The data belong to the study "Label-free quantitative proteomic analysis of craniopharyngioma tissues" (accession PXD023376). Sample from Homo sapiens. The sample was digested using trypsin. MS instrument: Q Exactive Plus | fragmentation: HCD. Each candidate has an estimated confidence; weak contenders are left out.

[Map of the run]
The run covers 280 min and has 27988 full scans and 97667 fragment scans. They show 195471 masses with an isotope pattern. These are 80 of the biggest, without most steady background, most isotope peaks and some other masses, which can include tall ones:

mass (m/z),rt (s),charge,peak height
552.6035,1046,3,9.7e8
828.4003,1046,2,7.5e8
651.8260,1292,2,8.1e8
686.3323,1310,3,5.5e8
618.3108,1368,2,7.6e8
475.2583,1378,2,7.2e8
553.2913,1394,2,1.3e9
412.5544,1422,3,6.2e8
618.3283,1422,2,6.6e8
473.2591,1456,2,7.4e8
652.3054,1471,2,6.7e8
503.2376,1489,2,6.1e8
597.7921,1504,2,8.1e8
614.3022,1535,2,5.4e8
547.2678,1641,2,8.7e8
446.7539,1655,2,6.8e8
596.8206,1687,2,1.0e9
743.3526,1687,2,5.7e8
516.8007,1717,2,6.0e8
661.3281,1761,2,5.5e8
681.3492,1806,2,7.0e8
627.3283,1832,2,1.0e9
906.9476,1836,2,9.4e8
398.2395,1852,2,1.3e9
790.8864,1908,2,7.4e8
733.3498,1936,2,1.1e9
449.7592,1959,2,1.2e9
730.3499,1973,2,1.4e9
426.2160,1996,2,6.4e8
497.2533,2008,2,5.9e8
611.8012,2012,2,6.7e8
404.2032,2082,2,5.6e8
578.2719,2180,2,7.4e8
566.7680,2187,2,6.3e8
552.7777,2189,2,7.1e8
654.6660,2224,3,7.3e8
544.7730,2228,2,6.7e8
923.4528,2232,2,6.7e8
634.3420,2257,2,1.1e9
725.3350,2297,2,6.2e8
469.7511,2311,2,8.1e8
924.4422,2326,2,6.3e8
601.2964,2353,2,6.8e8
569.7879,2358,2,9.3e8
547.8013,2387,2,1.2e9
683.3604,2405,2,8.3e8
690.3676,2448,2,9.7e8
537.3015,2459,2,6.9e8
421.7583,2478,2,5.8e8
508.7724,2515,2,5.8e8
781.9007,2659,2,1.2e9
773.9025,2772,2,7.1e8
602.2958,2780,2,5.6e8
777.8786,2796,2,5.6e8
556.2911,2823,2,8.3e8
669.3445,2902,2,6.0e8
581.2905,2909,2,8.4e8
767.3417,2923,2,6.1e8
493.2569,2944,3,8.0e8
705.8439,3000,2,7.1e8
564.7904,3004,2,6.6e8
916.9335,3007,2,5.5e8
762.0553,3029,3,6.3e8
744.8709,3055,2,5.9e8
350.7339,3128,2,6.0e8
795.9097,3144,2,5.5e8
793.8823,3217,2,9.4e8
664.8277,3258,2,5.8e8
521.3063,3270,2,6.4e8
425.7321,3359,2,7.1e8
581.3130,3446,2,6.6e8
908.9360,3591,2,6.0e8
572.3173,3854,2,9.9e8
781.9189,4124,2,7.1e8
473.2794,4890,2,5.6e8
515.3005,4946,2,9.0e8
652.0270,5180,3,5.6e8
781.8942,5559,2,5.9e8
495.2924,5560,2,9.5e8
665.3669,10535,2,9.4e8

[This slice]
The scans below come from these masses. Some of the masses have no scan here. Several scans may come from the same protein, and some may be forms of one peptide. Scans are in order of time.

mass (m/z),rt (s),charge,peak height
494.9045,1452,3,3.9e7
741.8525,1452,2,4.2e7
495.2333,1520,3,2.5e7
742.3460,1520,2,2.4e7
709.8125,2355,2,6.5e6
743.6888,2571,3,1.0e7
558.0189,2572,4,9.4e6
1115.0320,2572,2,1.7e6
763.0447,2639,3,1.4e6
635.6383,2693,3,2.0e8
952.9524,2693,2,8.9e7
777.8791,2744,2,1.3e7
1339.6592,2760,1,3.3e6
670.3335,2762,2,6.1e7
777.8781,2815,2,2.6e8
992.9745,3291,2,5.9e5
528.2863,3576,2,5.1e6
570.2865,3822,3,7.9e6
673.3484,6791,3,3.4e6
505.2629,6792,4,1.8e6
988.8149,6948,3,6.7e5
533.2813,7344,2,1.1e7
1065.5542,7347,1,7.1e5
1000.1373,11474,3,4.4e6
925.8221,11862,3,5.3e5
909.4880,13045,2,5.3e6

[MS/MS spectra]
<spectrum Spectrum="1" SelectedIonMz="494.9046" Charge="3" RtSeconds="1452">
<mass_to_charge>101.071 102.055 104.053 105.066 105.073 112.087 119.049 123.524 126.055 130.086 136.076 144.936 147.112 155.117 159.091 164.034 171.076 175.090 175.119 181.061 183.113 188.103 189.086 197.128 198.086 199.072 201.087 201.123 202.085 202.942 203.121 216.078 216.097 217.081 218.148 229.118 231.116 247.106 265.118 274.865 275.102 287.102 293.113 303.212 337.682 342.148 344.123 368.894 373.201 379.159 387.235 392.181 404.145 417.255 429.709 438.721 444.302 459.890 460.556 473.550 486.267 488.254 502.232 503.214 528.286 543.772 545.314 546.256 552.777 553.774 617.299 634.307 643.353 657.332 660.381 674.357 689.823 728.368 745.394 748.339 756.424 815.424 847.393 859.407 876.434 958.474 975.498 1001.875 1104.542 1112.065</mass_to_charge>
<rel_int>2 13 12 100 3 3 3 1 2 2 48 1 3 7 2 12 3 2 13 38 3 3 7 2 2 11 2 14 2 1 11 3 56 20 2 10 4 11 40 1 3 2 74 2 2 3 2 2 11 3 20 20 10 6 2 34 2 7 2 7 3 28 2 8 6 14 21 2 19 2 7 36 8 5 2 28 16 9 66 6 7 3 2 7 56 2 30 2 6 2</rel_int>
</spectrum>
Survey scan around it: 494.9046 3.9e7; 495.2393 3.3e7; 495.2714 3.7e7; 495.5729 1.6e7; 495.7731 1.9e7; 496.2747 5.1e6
Possible sequences:
  SQYEVMAEQNRK, probability 0.99
Protein: Keratin, type I cytoskeletal 19 (KRT19, P08727) (or a close relative)
Fragment assignments:
m/z 147.11: y1+ +K
m/z 303.21: y2+ +R
m/z 417.26: y3+ +N
m/z 545.31: y4+ +Q
m/z 674.36: y5+ +E
m/z 337.68: y5++
m/z 745.39: y6+ +A
m/z 373.20: y6++
m/z 876.43: y7+ +M
m/z 438.72: y7++
m/z 975.50: y8+ +V
m/z 488.25: y8++
m/z 1104.54: y9+ +E
m/z 552.78: y9++
m/z 634.31: y10++ +Y
m/z 216.10: b2+ +SQ
m/z 379.16: b3+ +Y
m/z 130.09: y1-NH3+
m/z 528.29: y4-NH3+
m/z 657.33: y5-NH3+
m/z 728.37: y6-NH3+
m/z 859.41: y7-NH3+
m/z 958.47: y8-NH3+
m/z 543.77: y9-H2O++
m/z 689.82: y11-NH3++
m/z 198.09: b2-H2O+
m/z 199.07: b2-NH3+
m/z 188.10: a2+
m/z 201.09: int(AE)
m/z 201.12: int(EV-CO)
m/z 203.12: int(VM-CO)
m/z 229.12: int(EV)
m/z 231.12: int(VM)
m/z 265.12: int(YE-CO)
m/z 275.10: int(YE-H2O)
m/z 293.11: int(YE)
m/z 392.18: int(YEV)
m/z 101.07: imm Q
m/z 102.06: imm E
m/z 104.05: imm M
m/z 112.09: imm R-NH3
m/z 136.08: imm Y

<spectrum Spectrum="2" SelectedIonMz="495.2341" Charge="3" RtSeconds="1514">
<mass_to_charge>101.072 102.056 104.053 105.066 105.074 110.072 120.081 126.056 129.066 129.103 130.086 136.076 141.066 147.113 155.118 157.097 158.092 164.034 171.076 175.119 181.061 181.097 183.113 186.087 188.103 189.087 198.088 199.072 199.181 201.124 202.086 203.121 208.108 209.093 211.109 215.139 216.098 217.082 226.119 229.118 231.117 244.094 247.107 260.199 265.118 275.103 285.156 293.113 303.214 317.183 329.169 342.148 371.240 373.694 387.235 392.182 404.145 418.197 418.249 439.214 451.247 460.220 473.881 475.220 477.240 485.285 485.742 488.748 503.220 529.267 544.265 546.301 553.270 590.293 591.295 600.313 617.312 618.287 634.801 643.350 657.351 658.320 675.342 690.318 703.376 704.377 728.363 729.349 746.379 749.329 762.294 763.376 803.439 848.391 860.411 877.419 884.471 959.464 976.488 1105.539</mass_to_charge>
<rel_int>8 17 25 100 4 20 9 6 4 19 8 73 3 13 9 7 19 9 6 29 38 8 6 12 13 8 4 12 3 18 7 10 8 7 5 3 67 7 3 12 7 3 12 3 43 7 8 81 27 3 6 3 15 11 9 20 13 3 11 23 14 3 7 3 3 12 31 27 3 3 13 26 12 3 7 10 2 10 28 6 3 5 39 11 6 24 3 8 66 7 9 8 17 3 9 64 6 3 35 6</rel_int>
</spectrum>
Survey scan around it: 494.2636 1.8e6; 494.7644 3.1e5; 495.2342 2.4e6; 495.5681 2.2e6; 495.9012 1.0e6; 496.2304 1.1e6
Compared with scan 1, this peptide measures about 0.99 Da heavier. Shared peaks include scan 1's b2+, y1+ and y2+. Shifted by that mass, divided by the ion's charge: that scan's y4+ to 546.30, y5+ to 675.34, y6+ to 746.38, y6++ to 373.69, y7+ to 877.42.
Possible sequences:
  SQYEVMAEQN[+0.9840]RK, probability 0.98
Protein: Keratin, type I cytoskeletal 19 (KRT19, P08727) (or a close relative)
Fragment assignments:
m/z 147.11: y1+ +K
m/z 303.21: y2+ +R
m/z 546.30: y4+ +QN[+0.9840]
m/z 675.34: y5+ +E
m/z 746.38: y6+ +A
m/z 373.69: y6++
m/z 877.42: y7+ +M
m/z 439.21: y7++
m/z 976.49: y8+ +V
m/z 488.75: y8++
m/z 1105.54: y9+ +E
m/z 553.27: y9++
m/z 634.80: y10++ +Y
m/z 216.10: b2+ +SQ
m/z 129.10: y1-H2O+
m/z 130.09: y1-NH3+
m/z 658.32: y5-NH3+
m/z 329.17: y5-H2O++
m/z 728.36: y6-H2O+
m/z 729.35: y6-NH3+
m/z 959.46: y8-NH3+
m/z 544.27: y9-H2O++
m/z 690.32: y11-NH3++
m/z 198.09: b2-H2O+
m/z 199.07: b2-NH3+
m/z 188.10: a2+
m/z 201.12: int(EV-CO)
m/z 203.12: int(VM-CO)
m/z 211.11: int(EV-H2O)
m/z 229.12: int(EV)
m/z 231.12: int(VM)
m/z 244.09: int(QN[+0.9840])
m/z 265.12: int(YE-CO)
m/z 275.10: int(YE-H2O)
m/z 293.11: int(YE)
m/z 392.18: int(YEV)
m/z 101.07: imm Q
m/z 102.06: imm E
m/z 104.05: imm M
m/z 136.08: imm Y

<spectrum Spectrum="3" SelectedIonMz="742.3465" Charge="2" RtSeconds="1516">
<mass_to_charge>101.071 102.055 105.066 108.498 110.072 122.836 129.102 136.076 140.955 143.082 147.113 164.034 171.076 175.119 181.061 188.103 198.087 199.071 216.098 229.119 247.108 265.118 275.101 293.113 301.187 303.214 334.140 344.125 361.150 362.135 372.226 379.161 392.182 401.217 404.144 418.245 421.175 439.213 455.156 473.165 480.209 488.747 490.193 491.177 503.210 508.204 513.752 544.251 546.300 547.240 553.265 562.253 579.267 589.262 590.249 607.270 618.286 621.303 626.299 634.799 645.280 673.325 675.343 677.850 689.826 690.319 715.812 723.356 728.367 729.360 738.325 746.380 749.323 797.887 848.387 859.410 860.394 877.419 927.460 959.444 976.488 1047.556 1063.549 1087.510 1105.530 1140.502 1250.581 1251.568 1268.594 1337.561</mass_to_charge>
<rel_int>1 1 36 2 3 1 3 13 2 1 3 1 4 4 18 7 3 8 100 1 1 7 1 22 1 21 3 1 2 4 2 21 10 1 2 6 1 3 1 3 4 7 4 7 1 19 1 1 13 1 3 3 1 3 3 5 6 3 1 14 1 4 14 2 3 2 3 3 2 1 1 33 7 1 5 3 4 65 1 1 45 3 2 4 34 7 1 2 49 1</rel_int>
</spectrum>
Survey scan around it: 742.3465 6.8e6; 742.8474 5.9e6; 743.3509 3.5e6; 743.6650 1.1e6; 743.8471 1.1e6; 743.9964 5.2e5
Same neutral mass as scan 2, at another charge and at about the same time. Recurring here: that scan's y6+, y7+, y7++, y8+, y8++, y9+, y9++ and y10++.
Possible sequences:
  SQYEVMAEQN[+0.9840]RK, probability 0.99
Protein: Keratin, type I cytoskeletal 19 (KRT19, P08727) (or a close relative)
Fragment assignments:
m/z 147.11: y1+ +K
m/z 303.21: y2+ +R
m/z 418.25: y3+ +N[+0.9840]
m/z 546.30: y4+ +Q
m/z 675.34: y5+ +E
m/z 746.38: y6+ +A
m/z 877.42: y7+ +M
m/z 439.21: y7++
m/z 976.49: y8+ +V
m/z 488.75: y8++
m/z 1105.53: y9+ +E
m/z 553.27: y9++
m/z 1268.59: y10+ +Y
m/z 634.80: y10++
m/z 216.10: b2+ +SQ
m/z 379.16: b3+ +Y
m/z 508.20: b4+ +E
m/z 607.27: b5+ +V
m/z 129.10: y1-H2O+
m/z 401.22: y3-NH3+
m/z 728.37: y6-H2O+
m/z 729.36: y6-NH3+
m/z 859.41: y7-H2O+
m/z 860.39: y7-NH3+
m/z 1087.51: y9-H2O+
m/z 1250.58: y10-H2O+
m/z 1251.57: y10-NH3+
m/z 689.83: y11-H2O++
m/z 690.32: y11-NH3++
m/z 198.09: b2-H2O+
m/z 199.07: b2-NH3+
m/z 361.15: b3-H2O+
m/z 362.14: b3-NH3+
m/z 490.19: b4-H2O+
m/z 491.18: b4-NH3+
m/z 589.26: b5-H2O+
m/z 590.25: b5-NH3+
m/z 188.10: a2+
m/z 480.21: a4+
m/z 229.12: int(EV)
m/z 265.12: int(YE-CO)
m/z 275.10: int(YE-H2O)
m/z 293.11: int(YE)
m/z 392.18: int(YEV)
m/z 421.18: int(QYE)
m/z 101.07: imm Q
m/z 102.06: imm E
m/z 136.08: imm Y

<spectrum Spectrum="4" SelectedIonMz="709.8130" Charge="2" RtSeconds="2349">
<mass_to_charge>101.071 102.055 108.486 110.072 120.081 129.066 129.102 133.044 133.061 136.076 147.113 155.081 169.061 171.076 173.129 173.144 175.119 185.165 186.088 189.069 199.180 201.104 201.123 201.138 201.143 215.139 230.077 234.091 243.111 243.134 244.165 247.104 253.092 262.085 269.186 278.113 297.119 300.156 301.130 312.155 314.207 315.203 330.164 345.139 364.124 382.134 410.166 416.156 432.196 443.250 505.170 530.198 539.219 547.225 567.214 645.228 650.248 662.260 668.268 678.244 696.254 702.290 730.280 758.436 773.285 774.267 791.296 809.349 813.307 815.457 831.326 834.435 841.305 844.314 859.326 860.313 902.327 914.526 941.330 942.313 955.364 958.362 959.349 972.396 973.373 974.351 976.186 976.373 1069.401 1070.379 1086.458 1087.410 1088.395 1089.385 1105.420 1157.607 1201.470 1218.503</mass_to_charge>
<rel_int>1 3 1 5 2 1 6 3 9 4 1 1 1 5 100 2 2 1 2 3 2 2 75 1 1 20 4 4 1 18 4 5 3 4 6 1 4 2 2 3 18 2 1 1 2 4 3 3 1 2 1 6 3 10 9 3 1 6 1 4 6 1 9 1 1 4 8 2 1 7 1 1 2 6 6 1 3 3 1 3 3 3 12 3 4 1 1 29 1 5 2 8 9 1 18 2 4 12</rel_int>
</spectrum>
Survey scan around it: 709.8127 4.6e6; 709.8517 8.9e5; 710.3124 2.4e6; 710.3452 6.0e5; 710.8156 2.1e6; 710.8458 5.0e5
Possible sequences:
  SLLEGQEDHYNN, probability 0.99
Protein: Keratin, type I cytoskeletal 19 (KRT19, P08727) (or a close relative)
Fragment assignments:
m/z 133.06: y1+ +N
m/z 247.10: y2+ +N
m/z 410.17: y3+ +Y
m/z 547.23: y4+ +H
m/z 791.30: y6+ +ED
m/z 976.37: y8+ +GQ
m/z 1105.42: y9+ +E
m/z 1218.50: y10+ +L
m/z 201.12: b2+ +SL
m/z 314.21: b3+ +L
m/z 443.25: b4+ +E
m/z 230.08: y2-NH3+
m/z 530.20: y4-NH3+
m/z 645.23: y5-NH3+
m/z 773.29: y6-H2O+
m/z 774.27: y6-NH3+
m/z 902.33: y7-NH3+
m/z 958.36: y8-H2O+
m/z 959.35: y8-NH3+
m/z 1087.41: y9-H2O+
m/z 1088.40: y9-NH3+
m/z 1201.47: y10-NH3+
m/z 173.13: a2+
m/z 186.09: int(GQ)
m/z 215.14: int(LE-CO)
m/z 243.13: int(LE)
m/z 253.09: int(DH)
m/z 278.11: int(YN)
m/z 300.16: int(LEG)
m/z 301.13: int(HY)
m/z 364.12: int(EDH-H2O)
m/z 382.13: int(EDH)
m/z 416.16: int(DHY)
m/z 101.07: imm Q
m/z 102.06: imm E
m/z 110.07: imm H
m/z 136.08: imm Y

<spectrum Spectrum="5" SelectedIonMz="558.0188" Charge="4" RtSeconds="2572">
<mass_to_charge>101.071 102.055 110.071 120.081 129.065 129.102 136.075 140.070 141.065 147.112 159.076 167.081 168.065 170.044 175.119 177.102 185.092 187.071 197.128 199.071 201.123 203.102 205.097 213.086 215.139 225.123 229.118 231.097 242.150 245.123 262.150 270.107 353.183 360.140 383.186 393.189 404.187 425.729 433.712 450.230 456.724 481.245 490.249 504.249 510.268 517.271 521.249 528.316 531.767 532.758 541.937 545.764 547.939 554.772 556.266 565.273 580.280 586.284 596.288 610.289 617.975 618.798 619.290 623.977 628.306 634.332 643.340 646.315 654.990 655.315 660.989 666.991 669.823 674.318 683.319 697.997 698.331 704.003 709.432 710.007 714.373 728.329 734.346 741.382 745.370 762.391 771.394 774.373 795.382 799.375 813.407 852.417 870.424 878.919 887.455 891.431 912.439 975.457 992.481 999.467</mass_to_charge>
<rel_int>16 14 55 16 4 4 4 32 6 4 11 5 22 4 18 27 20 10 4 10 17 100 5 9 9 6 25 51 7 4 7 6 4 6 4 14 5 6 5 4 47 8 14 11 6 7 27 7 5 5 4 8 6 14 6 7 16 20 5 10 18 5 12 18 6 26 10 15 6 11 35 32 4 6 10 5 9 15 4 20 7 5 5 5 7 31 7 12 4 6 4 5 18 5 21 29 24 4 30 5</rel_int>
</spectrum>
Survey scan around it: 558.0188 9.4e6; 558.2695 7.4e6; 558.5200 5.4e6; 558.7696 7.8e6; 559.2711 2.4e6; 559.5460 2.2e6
Possible sequences:
  TEELN[+0.9840]REVAGHTEQLQMSR, probability 0.90
Protein: Keratin, type I cytoskeletal 19 (KRT19, P08727) (or a close relative)
Fragment assignments:
m/z 175.12: y1+ +R
m/z 262.15: y2+ +S
m/z 393.19: y3+ +M
m/z 521.25: y4+ +Q
m/z 634.33: y5+ +L
m/z 762.39: y6+ +Q
m/z 891.43: y7+ +E
m/z 992.48: y8+ +T
m/z 565.27: y9++ +H
m/z 547.94: y14+++
m/z 878.92: y15++ +N[+0.9840]
m/z 586.28: y15+++
m/z 623.98: y16+++ +L
m/z 666.99: y17+++ +E
m/z 710.01: y18+++ +E
m/z 532.76: y18++++
m/z 231.10: b2+ +TE
m/z 360.14: b3+ +E
m/z 619.29: b11++
m/z 669.82: b12++ +T
m/z 245.12: y2-NH3+
m/z 745.37: y6-NH3+
m/z 975.46: y8-NH3+
m/z 556.27: y9-H2O++
m/z 213.09: b2-H2O+
m/z 610.29: b11-H2O++
m/z 203.10: a2+
m/z 129.07: int(AG)
m/z 201.12: int(LN[+0.9840]-CO)
m/z 229.12: int(LN[+0.9840])
m/z 242.15: int(QL)
m/z 101.07: imm Q
m/z 102.06: imm E
m/z 110.07: imm H

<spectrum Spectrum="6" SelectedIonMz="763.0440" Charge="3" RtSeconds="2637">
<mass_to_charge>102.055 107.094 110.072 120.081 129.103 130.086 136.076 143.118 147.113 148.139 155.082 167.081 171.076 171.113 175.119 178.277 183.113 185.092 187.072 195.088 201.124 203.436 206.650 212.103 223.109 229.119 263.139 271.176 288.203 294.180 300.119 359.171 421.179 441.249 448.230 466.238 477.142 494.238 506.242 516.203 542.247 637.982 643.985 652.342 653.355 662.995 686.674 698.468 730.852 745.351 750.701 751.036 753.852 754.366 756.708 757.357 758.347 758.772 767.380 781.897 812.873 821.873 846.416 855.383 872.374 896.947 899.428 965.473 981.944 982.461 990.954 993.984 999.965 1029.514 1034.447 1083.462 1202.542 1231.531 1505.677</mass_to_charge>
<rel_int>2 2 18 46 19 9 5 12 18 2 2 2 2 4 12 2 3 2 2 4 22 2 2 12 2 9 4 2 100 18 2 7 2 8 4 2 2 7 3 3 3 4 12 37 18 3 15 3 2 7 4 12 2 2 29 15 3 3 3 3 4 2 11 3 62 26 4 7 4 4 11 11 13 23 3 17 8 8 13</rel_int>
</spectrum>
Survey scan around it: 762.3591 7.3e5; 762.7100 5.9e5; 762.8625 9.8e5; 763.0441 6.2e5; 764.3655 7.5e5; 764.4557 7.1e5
Possible sequences:
  EVAGHTEQLQMSRSEVTDLR at M+1, probability 0.90
Protein: Keratin, type I cytoskeletal 19 (KRT19, P08727) (or a close relative)
Fragment assignments:
m/z 175.12: y1+ +R
m/z 288.20: y2+ +L
m/z 781.90: y13++
m/z 846.42: y14++ +E
m/z 896.95: y15++ +T
m/z 993.98: y17++ +GH
m/z 663.00: y17+++
m/z 1029.51: y18++ +A
m/z 686.67: y18+++
m/z 229.12: b2+ +EV
m/z 494.24: b5+ +AGH
m/z 965.47: b9+
m/z 999.97: b18++
m/z 271.18: y2-NH3+
m/z 990.95: b18-H2O++
m/z 102.06: a1+
m/z 201.12: a2+
m/z 466.24: a5+
m/z 756.71: parent-H2O+++
m/z 110.07: imm H

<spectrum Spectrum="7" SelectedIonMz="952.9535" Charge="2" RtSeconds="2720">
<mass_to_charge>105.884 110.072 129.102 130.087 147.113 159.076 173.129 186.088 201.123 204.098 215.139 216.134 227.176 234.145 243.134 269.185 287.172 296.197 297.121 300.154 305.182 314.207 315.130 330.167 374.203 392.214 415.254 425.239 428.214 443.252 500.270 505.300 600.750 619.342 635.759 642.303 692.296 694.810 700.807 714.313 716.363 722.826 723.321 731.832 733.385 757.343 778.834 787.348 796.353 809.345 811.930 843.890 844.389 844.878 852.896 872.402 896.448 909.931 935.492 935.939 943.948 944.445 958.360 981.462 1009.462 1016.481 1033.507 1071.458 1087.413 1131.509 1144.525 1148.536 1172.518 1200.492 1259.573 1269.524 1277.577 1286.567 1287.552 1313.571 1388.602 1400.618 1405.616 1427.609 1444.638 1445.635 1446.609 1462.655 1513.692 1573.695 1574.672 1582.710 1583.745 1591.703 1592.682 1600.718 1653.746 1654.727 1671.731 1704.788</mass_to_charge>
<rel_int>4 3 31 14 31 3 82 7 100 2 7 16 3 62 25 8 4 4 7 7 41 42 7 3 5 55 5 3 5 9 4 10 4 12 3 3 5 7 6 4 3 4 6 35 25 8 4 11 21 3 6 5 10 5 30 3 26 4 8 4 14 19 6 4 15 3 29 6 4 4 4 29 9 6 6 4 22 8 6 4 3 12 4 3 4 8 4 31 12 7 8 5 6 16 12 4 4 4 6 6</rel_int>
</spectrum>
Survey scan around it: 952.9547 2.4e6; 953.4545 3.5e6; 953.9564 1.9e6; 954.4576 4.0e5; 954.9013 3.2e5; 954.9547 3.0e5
Compared with scan 4, this peptide measures about 486.28 Da heavier. Recurring here: that scan's b2+, b3+ and b4+. Shifted by that mass: scan 4's y1+ to 619.34 (y6+ here), y2+ to 733.39 (y7+ here), y3+ to 896.45 (y8+ here), y4+ to 1033.51 (y9+ here), y6+ to 1277.58 (y11+ here).
Possible sequences:
  SLLEGQEDHYNNLSASK, probability 0.99
Protein: Keratin, type I cytoskeletal 19 (KRT19, P08727) (or a close relative)
Fragment assignments:
m/z 147.11: y1+ +K
m/z 234.15: y2+ +S
m/z 305.18: y3+ +A
m/z 392.21: y4+ +S
m/z 505.30: y5+ +L
m/z 619.34: y6+ +N
m/z 733.39: y7+ +N
m/z 896.45: y8+ +Y
m/z 1033.51: y9+ +H
m/z 1148.54: y10+ +D
m/z 1277.58: y11+ +E
m/z 1462.66: y13+ +GQ
m/z 731.83: y13++
m/z 1591.70: y14+ +E
m/z 796.35: y14++
m/z 1704.79: y15+ +L
m/z 852.90: y15++
m/z 201.12: b2+ +SL
m/z 314.21: b3+ +L
m/z 443.25: b4+ +E
m/z 500.27: b5+ +G
m/z 872.40: b8+ +QED
m/z 1009.46: b9+ +H
m/z 1172.52: b10+ +Y
m/z 1286.57: b11+ +N
m/z 1400.62: b12+ +N
m/z 700.81: b12++
m/z 1513.69: b13+ +L
m/z 757.34: b13++
m/z 1600.72: b14+ +S
m/z 129.10: y1-H2O+
m/z 130.09: y1-NH3+
m/z 216.13: y2-H2O+
m/z 287.17: y3-H2O+
m/z 374.20: y4-H2O+
m/z 716.36: y7-NH3+
m/z 1016.48: y9-NH3+
m/z 1131.51: y10-NH3+
m/z 1259.57: y11-H2O+
m/z 1388.60: y12-NH3+
m/z 694.81: y12-NH3++
m/z 1444.64: y13-H2O+
m/z 1445.64: y13-NH3+
m/z 722.83: y13-H2O++
m/z 723.32: y13-NH3++
m/z 1573.70: y14-H2O+
m/z 1574.67: y14-NH3+
m/z 787.35: y14-H2O++
m/z 843.89: y15-H2O++
m/z 844.39: y15-NH3++
m/z 296.20: b3-H2O+
m/z 425.24: b4-H2O+
m/z 692.30: b12-NH3++
m/z 1582.71: b14-H2O+
m/z 1653.75: b15-H2O+
m/z 1654.73: b15-NH3+
m/z 173.13: a2+
m/z 415.25: a4+
m/z 981.46: a9+
m/z 1144.53: a10+
m/z 943.95: parent-H2O++
m/z 944.45: parent-NH3++
m/z 159.08: int(SA)
m/z 186.09: int(GQ)
m/z 215.14: int(LE-CO)
m/z 227.18: int(LL)
m/z 243.13: int(LE)
m/z 297.12: int(EGQ-H2O)
m/z 300.15: int(LEG)
m/z 315.13: int(EGQ)
m/z 428.21: int(LEGQ)
m/z 110.07: imm H

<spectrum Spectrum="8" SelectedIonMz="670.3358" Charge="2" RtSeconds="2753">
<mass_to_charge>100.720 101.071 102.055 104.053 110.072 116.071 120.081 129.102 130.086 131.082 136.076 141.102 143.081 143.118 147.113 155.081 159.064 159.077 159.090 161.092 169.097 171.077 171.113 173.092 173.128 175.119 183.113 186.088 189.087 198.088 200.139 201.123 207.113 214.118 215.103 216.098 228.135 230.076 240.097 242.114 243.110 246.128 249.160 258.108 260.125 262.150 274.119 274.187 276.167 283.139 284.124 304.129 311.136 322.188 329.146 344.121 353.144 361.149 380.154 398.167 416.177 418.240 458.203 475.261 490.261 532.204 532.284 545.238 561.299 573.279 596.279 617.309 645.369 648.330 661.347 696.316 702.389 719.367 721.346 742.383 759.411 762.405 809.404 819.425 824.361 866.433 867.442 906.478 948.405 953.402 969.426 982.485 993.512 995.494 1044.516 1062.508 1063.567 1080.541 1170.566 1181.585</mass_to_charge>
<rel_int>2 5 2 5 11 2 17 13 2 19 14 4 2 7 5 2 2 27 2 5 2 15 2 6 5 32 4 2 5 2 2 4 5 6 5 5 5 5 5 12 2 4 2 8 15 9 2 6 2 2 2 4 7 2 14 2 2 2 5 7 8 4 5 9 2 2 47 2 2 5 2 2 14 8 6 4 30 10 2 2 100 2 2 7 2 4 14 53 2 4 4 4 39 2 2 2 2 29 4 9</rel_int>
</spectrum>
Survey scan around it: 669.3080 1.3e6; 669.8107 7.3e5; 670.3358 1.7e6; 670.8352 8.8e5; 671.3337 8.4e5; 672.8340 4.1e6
Possible sequences:
  SATSSFGGLGGGSVR, probability 0.99
Protein: Keratin, type I cytoskeletal 19 (KRT19, P08727) (or a close relative)
Fragment assignments:
m/z 175.12: y1+ +R
m/z 274.19: y2+ +V
m/z 418.24: y4+ +GS
m/z 475.26: y5+ +G
m/z 532.28: y6+ +G
m/z 645.37: y7+ +L
m/z 702.39: y8+ +G
m/z 759.41: y9+ +G
m/z 906.48: y10+ +F
m/z 993.51: y11+ +S
m/z 1080.54: y12+ +S
m/z 1181.59: y13+ +T
m/z 159.08: b2+ +SA
m/z 260.13: b3+ +T
m/z 742.38: y9-NH3+
m/z 242.11: b3-H2O+
m/z 329.15: b4-H2O+
m/z 416.18: b5-H2O+
m/z 131.08: a2+
m/z 143.12: int(GL-CO)
m/z 155.08: int(AT-H2O)
m/z 161.09: int(TS-CO)
m/z 171.08: int(TS-H2O)
m/z 171.11: int(GL)
m/z 173.09: int(AT)
m/z 189.09: int(TS)
m/z 228.14: int(GGL)
m/z 120.08: imm F

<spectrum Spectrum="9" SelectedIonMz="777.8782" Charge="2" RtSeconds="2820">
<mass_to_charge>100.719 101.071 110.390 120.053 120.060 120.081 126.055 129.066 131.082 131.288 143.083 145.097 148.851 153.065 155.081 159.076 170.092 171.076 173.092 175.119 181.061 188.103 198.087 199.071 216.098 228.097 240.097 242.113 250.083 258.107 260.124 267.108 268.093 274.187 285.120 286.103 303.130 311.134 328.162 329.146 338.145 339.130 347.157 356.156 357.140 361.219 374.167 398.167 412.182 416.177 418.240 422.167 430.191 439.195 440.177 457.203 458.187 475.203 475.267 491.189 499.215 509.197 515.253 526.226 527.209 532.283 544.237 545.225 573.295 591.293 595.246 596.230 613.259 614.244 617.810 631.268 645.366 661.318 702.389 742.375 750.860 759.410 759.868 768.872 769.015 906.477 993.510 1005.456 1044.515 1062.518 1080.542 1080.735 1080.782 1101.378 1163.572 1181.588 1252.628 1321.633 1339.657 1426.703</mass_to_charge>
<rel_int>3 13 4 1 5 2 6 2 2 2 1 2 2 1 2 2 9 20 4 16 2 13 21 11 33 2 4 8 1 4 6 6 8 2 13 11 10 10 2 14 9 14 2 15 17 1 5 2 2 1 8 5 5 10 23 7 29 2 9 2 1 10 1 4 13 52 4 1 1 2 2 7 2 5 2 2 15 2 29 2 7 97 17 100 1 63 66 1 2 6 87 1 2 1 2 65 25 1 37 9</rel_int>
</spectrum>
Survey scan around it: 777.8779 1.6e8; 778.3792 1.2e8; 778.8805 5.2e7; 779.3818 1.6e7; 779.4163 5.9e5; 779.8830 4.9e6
Relative to scan 8, this peptide measures about 215.08 Da heavier. Shared peaks include scan 8's y6+, y7+, y8+, y9+, y10+, y11+, y12+ and y13+. Shifted by that mass: scan 8's b2+ to 374.17 (b4+ here).
Possible sequences:
  QSSATSSFGGLGGGSVR, probability 0.99
Protein: Keratin, type I cytoskeletal 19 (KRT19, P08727) (or a close relative)
Fragment assignments:
m/z 175.12: y1+ +R
m/z 274.19: y2+ +V
m/z 361.22: y3+ +S
m/z 418.24: y4+ +G
m/z 532.28: y6+ +GG
m/z 645.37: y7+ +L
m/z 702.39: y8+ +G
m/z 759.41: y9+ +G
m/z 906.48: y10+ +F
m/z 993.51: y11+ +S
m/z 1080.54: y12+ +S
m/z 1181.59: y13+ +T
m/z 591.29: y13++
m/z 1252.63: y14+ +A
m/z 1339.66: y15+ +S
m/z 216.10: b2+ +QS
m/z 303.13: b3+ +S
m/z 374.17: b4+ +A
m/z 515.25: y6-NH3+
m/z 1163.57: y13-H2O+
m/z 617.81: y14-H2O++
m/z 198.09: b2-H2O+
m/z 199.07: b2-NH3+
m/z 285.12: b3-H2O+
m/z 286.10: b3-NH3+
m/z 356.16: b4-H2O+
m/z 357.14: b4-NH3+
m/z 457.20: b5-H2O+
m/z 458.19: b5-NH3+
m/z 544.24: b6-H2O+
m/z 545.23: b6-NH3+
m/z 631.27: b7-H2O+
m/z 1005.46: b11-H2O+
m/z 101.07: a1+
m/z 188.10: a2+
m/z 768.87: parent-H2O++
m/z 131.08: int(SA-CO)
m/z 145.10: int(AT-CO)
m/z 155.08: int(AT-H2O)
m/z 159.08: int(SA)
m/z 173.09: int(AT)
m/z 242.11: int(SAT-H2O)
m/z 260.12: int(SAT)
m/z 347.16: int(SSAT)
m/z 120.08: imm F

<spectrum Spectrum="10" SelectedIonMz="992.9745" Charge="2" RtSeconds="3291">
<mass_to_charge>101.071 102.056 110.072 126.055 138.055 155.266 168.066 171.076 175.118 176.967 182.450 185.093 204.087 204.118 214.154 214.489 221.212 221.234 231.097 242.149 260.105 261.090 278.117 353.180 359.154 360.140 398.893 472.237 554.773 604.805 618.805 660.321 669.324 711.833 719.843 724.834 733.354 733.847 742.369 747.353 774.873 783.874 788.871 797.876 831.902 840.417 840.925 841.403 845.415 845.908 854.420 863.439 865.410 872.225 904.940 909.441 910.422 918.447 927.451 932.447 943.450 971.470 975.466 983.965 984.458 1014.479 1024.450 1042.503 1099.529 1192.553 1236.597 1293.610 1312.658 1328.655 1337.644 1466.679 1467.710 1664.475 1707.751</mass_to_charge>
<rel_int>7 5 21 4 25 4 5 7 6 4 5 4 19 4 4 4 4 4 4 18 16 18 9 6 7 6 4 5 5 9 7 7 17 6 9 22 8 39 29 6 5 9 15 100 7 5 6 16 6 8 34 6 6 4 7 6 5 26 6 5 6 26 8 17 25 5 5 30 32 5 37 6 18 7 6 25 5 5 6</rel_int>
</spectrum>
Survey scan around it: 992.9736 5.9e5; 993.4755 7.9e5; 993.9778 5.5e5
Possible sequences:
  TEELNREVAGHTEQLQM, probability 0.99
Protein: Keratin, type I cytoskeletal 19 (KRT19, P08727) (or a close relative)
Fragment assignments:
m/z 278.12: y2+ +QM
m/z 1014.48: y9+
m/z 231.10: b2+ +TE
m/z 360.14: b3+ +E
m/z 971.47: b8+
m/z 1042.50: b9+ +A
m/z 1099.53: b10+ +G
m/z 1236.60: b11+ +H
m/z 618.81: b11++
m/z 1337.64: b12+ +T
m/z 669.32: b12++
m/z 1466.68: b13+ +E
m/z 733.85: b13++
m/z 797.88: b14++ +Q
m/z 854.42: b15++ +L
m/z 918.45: b16++ +Q
m/z 260.11: y2-H2O+
m/z 261.09: y2-NH3+
m/z 660.32: b12-H2O++
m/z 724.83: b13-H2O++
m/z 788.87: b14-H2O++
m/z 845.42: b15-H2O++
m/z 845.91: b15-NH3++
m/z 909.44: b16-H2O++
m/z 983.97: parent-H2O++
m/z 984.46: parent-NH3++
m/z 214.15: int(QL-CO)
m/z 242.15: int(QL)
m/z 359.15: int(TEQ)
m/z 472.24: int(TEQL)
m/z 101.07: imm Q
m/z 102.06: imm E
m/z 110.07: imm H

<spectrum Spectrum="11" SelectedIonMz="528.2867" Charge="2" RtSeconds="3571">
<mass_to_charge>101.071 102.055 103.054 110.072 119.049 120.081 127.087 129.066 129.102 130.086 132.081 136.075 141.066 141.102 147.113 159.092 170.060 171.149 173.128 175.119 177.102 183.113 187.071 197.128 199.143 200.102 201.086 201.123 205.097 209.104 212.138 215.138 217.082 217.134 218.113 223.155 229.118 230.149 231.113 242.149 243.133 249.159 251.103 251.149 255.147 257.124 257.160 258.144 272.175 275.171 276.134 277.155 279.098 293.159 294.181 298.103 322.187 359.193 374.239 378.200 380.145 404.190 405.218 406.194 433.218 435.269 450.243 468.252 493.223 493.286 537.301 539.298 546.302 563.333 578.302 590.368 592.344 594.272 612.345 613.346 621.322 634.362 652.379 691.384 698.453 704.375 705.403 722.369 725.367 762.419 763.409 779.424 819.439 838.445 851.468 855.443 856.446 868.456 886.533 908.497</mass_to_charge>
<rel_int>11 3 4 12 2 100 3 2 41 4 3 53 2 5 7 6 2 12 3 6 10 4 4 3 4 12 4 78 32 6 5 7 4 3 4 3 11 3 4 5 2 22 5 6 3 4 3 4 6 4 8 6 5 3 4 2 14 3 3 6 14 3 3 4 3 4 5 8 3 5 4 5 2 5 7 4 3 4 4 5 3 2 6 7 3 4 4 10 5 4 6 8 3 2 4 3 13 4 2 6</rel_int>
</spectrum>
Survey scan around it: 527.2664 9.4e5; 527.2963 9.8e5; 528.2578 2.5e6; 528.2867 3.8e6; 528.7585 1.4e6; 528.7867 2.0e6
Possible sequences:
  FGAQLAHIQA, probability 0.95
Protein: Keratin, type I cytoskeletal 19 (KRT19, P08727) (or a close relative)
Fragment assignments:
m/z 218.11: y2+ +QA
m/z 468.25: y4+ +HI
m/z 539.30: y5+ +A
m/z 652.38: y6+ +L
m/z 851.47: y8+ +AQ
m/z 908.50: y9+ +G
m/z 205.10: b2+ +FG
m/z 276.13: b3+ +A
m/z 404.19: b4+ +Q
m/z 725.37: b7+ +LAH
m/z 838.45: b8+ +I
m/z 200.10: y2-H2O+
m/z 201.09: y2-NH3+
m/z 450.24: y4-H2O+
m/z 763.41: y7-NH3+
m/z 177.10: a2+
m/z 257.12: int(GAQ)
m/z 322.19: int(LAH)
m/z 435.27: int(LAHI)
m/z 101.07: imm Q
m/z 110.07: imm H
m/z 120.08: imm F

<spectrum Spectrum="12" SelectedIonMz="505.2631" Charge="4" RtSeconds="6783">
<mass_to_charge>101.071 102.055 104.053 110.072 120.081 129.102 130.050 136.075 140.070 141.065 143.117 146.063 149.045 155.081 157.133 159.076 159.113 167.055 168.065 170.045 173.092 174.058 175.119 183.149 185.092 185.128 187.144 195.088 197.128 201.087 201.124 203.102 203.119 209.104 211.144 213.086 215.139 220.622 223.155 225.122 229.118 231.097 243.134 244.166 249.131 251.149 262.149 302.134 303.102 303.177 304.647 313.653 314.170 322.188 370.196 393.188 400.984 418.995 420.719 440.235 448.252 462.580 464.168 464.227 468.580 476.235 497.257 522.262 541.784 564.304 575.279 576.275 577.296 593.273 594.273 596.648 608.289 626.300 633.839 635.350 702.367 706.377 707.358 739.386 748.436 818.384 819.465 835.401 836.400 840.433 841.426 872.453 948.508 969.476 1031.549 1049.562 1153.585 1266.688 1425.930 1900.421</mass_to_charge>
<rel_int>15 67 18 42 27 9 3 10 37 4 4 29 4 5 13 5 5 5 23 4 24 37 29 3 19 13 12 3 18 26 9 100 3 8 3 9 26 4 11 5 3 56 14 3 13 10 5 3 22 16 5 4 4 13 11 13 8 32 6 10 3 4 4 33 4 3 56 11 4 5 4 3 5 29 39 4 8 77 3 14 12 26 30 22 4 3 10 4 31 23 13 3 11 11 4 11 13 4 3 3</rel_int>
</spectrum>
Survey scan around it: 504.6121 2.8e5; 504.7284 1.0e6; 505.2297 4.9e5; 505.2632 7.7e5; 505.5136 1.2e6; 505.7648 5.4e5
Possible sequences:
  TEAEIAHIALETLEGHQR, probability 0.99
Protein: Flotillin-1 (FLOT1, O75955)
Fragment assignments:
m/z 175.12: y1+ +R
m/z 303.18: y2+ +Q
m/z 440.24: y3+ +H
m/z 220.62: y3++
m/z 497.26: y4+ +G
m/z 249.13: y4++
m/z 626.30: y5+ +E
m/z 313.65: y5++
m/z 739.39: y6+ +L
m/z 370.20: y6++
m/z 840.43: y7+ +T
m/z 420.72: y7++
m/z 969.48: y8+ +E
m/z 541.78: y9++ +L
m/z 1153.59: y10+ +A
m/z 577.30: y10++
m/z 1266.69: y11+ +I
m/z 633.84: y11++
m/z 702.37: y12++ +H
m/z 468.58: y12+++
m/z 596.65: y16+++
m/z 231.10: b2+ +TE
m/z 302.13: b3+ +A
m/z 1049.56: b10+
m/z 608.29: y5-H2O+
m/z 304.65: y5-H2O++
m/z 476.24: y8-H2O++
m/z 213.09: b2-H2O+
m/z 1031.55: b10-H2O+
m/z 203.10: a2+
m/z 314.17: int(AEI)
m/z 322.19: int(IAH)
m/z 101.07: imm Q
m/z 102.06: imm E
m/z 110.07: imm H

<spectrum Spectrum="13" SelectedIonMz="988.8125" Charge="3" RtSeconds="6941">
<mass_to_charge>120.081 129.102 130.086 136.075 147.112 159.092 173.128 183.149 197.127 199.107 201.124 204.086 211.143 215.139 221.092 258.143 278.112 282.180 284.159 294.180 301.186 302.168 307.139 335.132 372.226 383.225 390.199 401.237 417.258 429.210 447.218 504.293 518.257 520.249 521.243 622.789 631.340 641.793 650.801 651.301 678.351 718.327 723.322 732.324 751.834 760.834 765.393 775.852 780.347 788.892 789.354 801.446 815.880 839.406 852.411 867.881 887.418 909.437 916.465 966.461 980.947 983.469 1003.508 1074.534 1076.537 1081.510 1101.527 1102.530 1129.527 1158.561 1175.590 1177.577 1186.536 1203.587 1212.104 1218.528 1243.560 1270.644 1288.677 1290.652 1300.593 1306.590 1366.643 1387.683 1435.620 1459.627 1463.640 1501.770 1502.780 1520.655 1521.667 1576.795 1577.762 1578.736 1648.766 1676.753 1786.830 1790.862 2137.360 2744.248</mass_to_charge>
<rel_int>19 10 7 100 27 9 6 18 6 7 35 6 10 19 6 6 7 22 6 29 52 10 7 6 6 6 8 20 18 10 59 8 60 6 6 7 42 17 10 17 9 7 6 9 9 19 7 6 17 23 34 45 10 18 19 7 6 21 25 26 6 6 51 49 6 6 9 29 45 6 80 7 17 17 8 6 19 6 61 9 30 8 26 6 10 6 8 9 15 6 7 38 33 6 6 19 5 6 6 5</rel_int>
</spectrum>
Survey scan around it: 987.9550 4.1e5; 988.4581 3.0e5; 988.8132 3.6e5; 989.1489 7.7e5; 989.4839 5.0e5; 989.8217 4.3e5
Possible sequences:
  RFVSSSSSGAYGGGYGGVLTASDGLLAGNEK, probability 0.98
Protein: Keratin, type I cytoskeletal 19 (KRT19, P08727) (or a close relative)
Fragment assignments:
m/z 147.11: y1+ +K
m/z 390.20: y3+ +NE
m/z 447.22: y4+ +G
m/z 518.26: y5+ +A
m/z 631.34: y6+ +L
m/z 801.45: y8+ +GL
m/z 916.47: y9+ +D
m/z 1003.51: y10+ +S
m/z 1074.53: y11+ +A
m/z 1175.59: y12+ +T
m/z 1288.68: y13+ +L
m/z 1501.77: y16+ +GGV
m/z 966.46: b10+
m/z 1129.53: b11+ +Y
m/z 1186.54: b12+ +G
m/z 1243.56: b13+ +G
m/z 1300.59: b14+ +G
m/z 650.80: b14++
m/z 1463.64: b15+ +Y
m/z 732.32: b15++
m/z 1520.66: b16+ +G
m/z 760.83: b16++
m/z 789.35: b17++ +G
m/z 1676.75: b18+ +V
m/z 129.10: y1-H2O+
m/z 130.09: y1-NH3+
m/z 258.14: y2-H2O+
m/z 429.21: y4-H2O+
m/z 1158.56: y12-NH3+
m/z 1270.64: y13-H2O+
m/z 909.44: y20-H2O++
m/z 641.79: b14-H2O++
m/z 723.32: b15-H2O++
m/z 751.83: b16-H2O++
m/z 780.35: b17-H2O++
m/z 1101.53: a11+
m/z 1648.77: a18+
m/z 197.13: int(LT-H2O)
m/z 215.14: int(LT)
m/z 221.09: int(YG)
m/z 278.11: int(YGG)
m/z 335.13: int(YGGG)
m/z 120.08: imm F
m/z 136.08: imm Y
m/z 1502.78: y16+ M+1
m/z 1521.67: b16+ M+1

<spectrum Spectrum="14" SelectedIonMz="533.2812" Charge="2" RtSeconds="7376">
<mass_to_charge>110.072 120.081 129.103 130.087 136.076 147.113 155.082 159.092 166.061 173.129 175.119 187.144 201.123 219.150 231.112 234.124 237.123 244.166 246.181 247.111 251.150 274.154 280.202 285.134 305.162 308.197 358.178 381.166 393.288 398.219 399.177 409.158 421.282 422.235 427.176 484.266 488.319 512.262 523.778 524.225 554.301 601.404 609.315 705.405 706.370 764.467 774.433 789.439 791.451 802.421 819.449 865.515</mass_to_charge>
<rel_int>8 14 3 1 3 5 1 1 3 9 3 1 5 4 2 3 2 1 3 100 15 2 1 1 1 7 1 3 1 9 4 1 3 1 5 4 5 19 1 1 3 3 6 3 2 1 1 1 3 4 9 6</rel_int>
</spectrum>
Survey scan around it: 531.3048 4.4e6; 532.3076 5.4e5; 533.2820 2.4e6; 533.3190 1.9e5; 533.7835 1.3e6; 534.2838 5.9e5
Possible sequences:
  M[+15.9949]VLGSSTQVK, probability 0.90
Protein: Isoform 2 of Tubulointerstitial nephritis antigen-like (TINAGL1, Q9GZM7-2)
Fragment assignments:
m/z 147.11: y1+ +K
m/z 246.18: y2+ +V
m/z 706.37: y7+
m/z 247.11: b2+ +M[+15.9949]V
m/z 129.10: y1-H2O+
m/z 130.09: y1-NH3+

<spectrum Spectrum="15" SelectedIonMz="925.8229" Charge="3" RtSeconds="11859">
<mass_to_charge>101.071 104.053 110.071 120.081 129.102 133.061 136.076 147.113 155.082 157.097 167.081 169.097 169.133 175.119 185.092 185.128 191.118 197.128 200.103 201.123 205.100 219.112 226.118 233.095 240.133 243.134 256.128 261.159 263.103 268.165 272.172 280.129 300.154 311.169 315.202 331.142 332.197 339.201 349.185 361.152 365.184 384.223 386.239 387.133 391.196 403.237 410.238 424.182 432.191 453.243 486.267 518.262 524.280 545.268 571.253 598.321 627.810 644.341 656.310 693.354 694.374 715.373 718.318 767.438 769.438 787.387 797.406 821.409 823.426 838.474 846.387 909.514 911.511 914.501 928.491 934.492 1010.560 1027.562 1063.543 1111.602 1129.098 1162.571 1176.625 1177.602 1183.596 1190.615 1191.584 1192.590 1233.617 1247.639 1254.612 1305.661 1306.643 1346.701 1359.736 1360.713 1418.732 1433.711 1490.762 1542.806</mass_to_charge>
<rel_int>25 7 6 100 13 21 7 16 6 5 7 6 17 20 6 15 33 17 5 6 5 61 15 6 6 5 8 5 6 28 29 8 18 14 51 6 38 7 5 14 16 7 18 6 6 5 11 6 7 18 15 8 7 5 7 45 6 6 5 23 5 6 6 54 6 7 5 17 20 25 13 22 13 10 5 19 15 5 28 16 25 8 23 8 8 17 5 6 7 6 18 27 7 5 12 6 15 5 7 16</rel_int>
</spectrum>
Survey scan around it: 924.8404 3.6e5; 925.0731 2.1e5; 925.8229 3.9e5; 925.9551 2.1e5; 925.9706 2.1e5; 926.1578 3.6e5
Possible sequences:
  SEVTDLRRTLQ[+0.9840]GLEIELQSQLSMK, probability 0.60
  SEVTDLRRTLQGLEIELQSQLSMK at M+1, probability 0.20
A deamidated peptide is hard to tell from a heavier isotope of the unmodified one.
Protein: Keratin, type I cytoskeletal 19 (KRT19, P08727) (or a close relative), if the peptide is right
Fragment assignments, assuming the first:
m/z 147.11: y1+ +K
m/z 365.18: y3+ +SM
m/z 693.35: y6+ +SQL
m/z 821.41: y7+ +Q
m/z 934.49: y8+ +L
m/z 1063.54: y9+ +E
m/z 1176.63: y10+ +I
m/z 1305.66: y11+ +E
m/z 1418.73: y12+ +L
m/z 129.10: y1-H2O+
m/z 644.34: y11-H2O++
m/z 1306.64: b23-NH3++
m/z 101.07: imm Q
m/z 104.05: imm M

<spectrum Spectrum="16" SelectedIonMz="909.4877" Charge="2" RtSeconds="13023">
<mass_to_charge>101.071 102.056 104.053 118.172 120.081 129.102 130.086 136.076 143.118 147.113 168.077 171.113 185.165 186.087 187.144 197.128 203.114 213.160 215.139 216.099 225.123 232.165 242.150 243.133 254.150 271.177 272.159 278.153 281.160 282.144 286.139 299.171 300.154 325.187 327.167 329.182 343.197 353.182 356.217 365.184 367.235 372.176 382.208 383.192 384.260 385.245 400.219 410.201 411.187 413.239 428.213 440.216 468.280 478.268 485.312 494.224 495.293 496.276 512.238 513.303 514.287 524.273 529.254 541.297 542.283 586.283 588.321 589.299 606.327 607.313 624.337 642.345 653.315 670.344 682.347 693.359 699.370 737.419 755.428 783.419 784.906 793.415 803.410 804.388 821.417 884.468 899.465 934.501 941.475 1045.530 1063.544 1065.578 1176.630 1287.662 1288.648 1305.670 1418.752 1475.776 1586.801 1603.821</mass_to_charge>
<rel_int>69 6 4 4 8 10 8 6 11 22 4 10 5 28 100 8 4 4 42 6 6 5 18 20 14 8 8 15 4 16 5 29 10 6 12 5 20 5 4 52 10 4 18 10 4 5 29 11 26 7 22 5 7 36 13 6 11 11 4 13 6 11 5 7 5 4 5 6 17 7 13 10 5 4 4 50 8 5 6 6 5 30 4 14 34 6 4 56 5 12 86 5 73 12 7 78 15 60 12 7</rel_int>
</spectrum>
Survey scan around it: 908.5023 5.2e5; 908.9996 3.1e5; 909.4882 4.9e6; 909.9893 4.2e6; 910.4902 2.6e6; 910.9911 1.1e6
Possible sequences:
  TLQGLEIELQSQLSMK, probability 0.50
  TIQGLEIELQSQLSMK, probability 0.50
Leucine and isoleucine cannot be told apart here.
Protein: Keratin, type I cytoskeletal 19 (KRT19, P08727) (or a close relative)
Fragment assignments, assuming the first:
m/z 147.11: y1+ +K
m/z 278.15: y2+ +M
m/z 365.18: y3+ +S
m/z 478.27: y4+ +L
m/z 606.33: y5+ +Q
m/z 693.36: y6+ +S
m/z 821.42: y7+ +Q
m/z 934.50: y8+ +L
m/z 1063.54: y9+ +E
m/z 1176.63: y10+ +I
m/z 1305.67: y11+ +E
m/z 1418.75: y12+ +L
m/z 1475.78: y13+ +G
m/z 1603.82: y14+ +Q
m/z 215.14: b2+ +TL
m/z 343.20: b3+ +Q
m/z 400.22: b4+ +G
m/z 513.30: b5+ +L
m/z 642.35: b6+ +E
m/z 755.43: b7+ +I
m/z 884.47: b8+ +E
m/z 129.10: y1-H2O+
m/z 130.09: y1-NH3+
m/z 588.32: y5-H2O+
m/z 589.30: y5-NH3+
m/z 803.41: y7-H2O+
m/z 804.39: y7-NH3+
m/z 1045.53: y9-H2O+
m/z 1287.66: y11-H2O+
m/z 1288.65: y11-NH3+
m/z 1586.80: y14-NH3+
m/z 793.42: y14-H2O++
m/z 197.13: b2-H2O+
m/z 325.19: b3-H2O+
m/z 382.21: b4-H2O+
m/z 383.19: b4-NH3+
m/z 495.29: b5-H2O+
m/z 496.28: b5-NH3+
m/z 624.34: b6-H2O+
m/z 737.42: b7-H2O+
m/z 187.14: a2+
m/z 143.12: int(GL-CO)
m/z 171.11: int(GL)
m/z 186.09: int(QG)
m/z 216.10: int(QS)
m/z 225.12: int(LE-H2O)
m/z 242.15: int(LQ)
m/z 243.13: int(LE)
m/z 282.14: int(GLE-H2O)
m/z 299.17: int(LQG)
m/z 300.15: int(GLE)
m/z 329.18: int(LQS)
m/z 356.22: int(LEI)
m/z 372.18: int(EIE)
m/z 413.24: int(GLEI)
m/z 428.21: int(QGLE)
m/z 101.07: imm Q
m/z 102.06: imm E
m/z 104.05: imm M

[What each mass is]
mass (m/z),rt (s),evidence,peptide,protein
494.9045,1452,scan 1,SQYEVMAEQNRK,KRT19 (or a close relative)
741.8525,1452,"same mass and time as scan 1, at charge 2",SQYEVMAEQNRK,KRT19 (or a close relative)
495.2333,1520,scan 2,SQYEVMAEQN[+0.9840]RK,KRT19 (or a close relative)
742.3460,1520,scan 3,SQYEVMAEQN[+0.9840]RK,KRT19 (or a close relative)
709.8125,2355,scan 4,SLLEGQEDHYNN,KRT19 (or a close relative)
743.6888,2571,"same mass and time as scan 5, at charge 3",TEELN[+0.9840]REVAGHTEQLQMSR,KRT19 (or a close relative)
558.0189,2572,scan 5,TEELN[+0.9840]REVAGHTEQLQMSR,KRT19 (or a close relative)
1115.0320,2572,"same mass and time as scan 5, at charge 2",TEELN[+0.9840]REVAGHTEQLQMSR,KRT19 (or a close relative)
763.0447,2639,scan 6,EVAGHTEQLQMSRSEVTDLR at M+1,KRT19 (or a close relative)
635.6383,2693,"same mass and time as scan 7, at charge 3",SLLEGQEDHYNNLSASK,KRT19 (or a close relative)
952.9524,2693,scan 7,SLLEGQEDHYNNLSASK,KRT19 (or a close relative)
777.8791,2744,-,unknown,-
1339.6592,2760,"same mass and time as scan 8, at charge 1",SATSSFGGLGGGSVR,KRT19 (or a close relative)
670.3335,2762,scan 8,SATSSFGGLGGGSVR,KRT19 (or a close relative)
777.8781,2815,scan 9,QSSATSSFGGLGGGSVR,KRT19 (or a close relative)
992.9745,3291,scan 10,TEELNREVAGHTEQLQM,KRT19 (or a close relative)
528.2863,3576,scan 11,FGAQLAHIQA,KRT19 (or a close relative)
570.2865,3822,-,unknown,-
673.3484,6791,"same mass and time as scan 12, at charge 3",TEAEIAHIALETLEGHQR,FLOT1
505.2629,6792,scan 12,TEAEIAHIALETLEGHQR,FLOT1
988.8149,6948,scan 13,RFVSSSSSGAYGGGYGGVLTASDGLLAGNEK,KRT19 (or a close relative)
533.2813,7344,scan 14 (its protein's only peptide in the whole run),M[+15.9949]VLGSSTQVK,TINAGL1 (rests on one peptide)
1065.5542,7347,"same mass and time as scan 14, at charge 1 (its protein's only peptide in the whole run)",M[+15.9949]VLGSSTQVK,TINAGL1 (rests on one peptide)
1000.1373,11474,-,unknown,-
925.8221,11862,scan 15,SEVTDLRRTLQ[+0.9840]GLEIELQSQLSMK (uncertain),"KRT19 (or a close relative), if the peptide is right"
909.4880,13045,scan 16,TLQGLEIELQSQLSMK (I or L uncertain),KRT19 (or a close relative)

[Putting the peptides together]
- Scans 1, 2, 3, 4, 5, 6, 7, 8, 9, 10, 11, 13 and 16: 11 peptides of Keratin, type I cytoskeletal 19 (KRT19, P08727). These scans cover residues 8-24, 51-81, 254-265, 275-300, 302-317, 331-340 and 382-398 of its 400 residues. 1 of the peptides could also come from a close relative. Scan 15 may belong here too.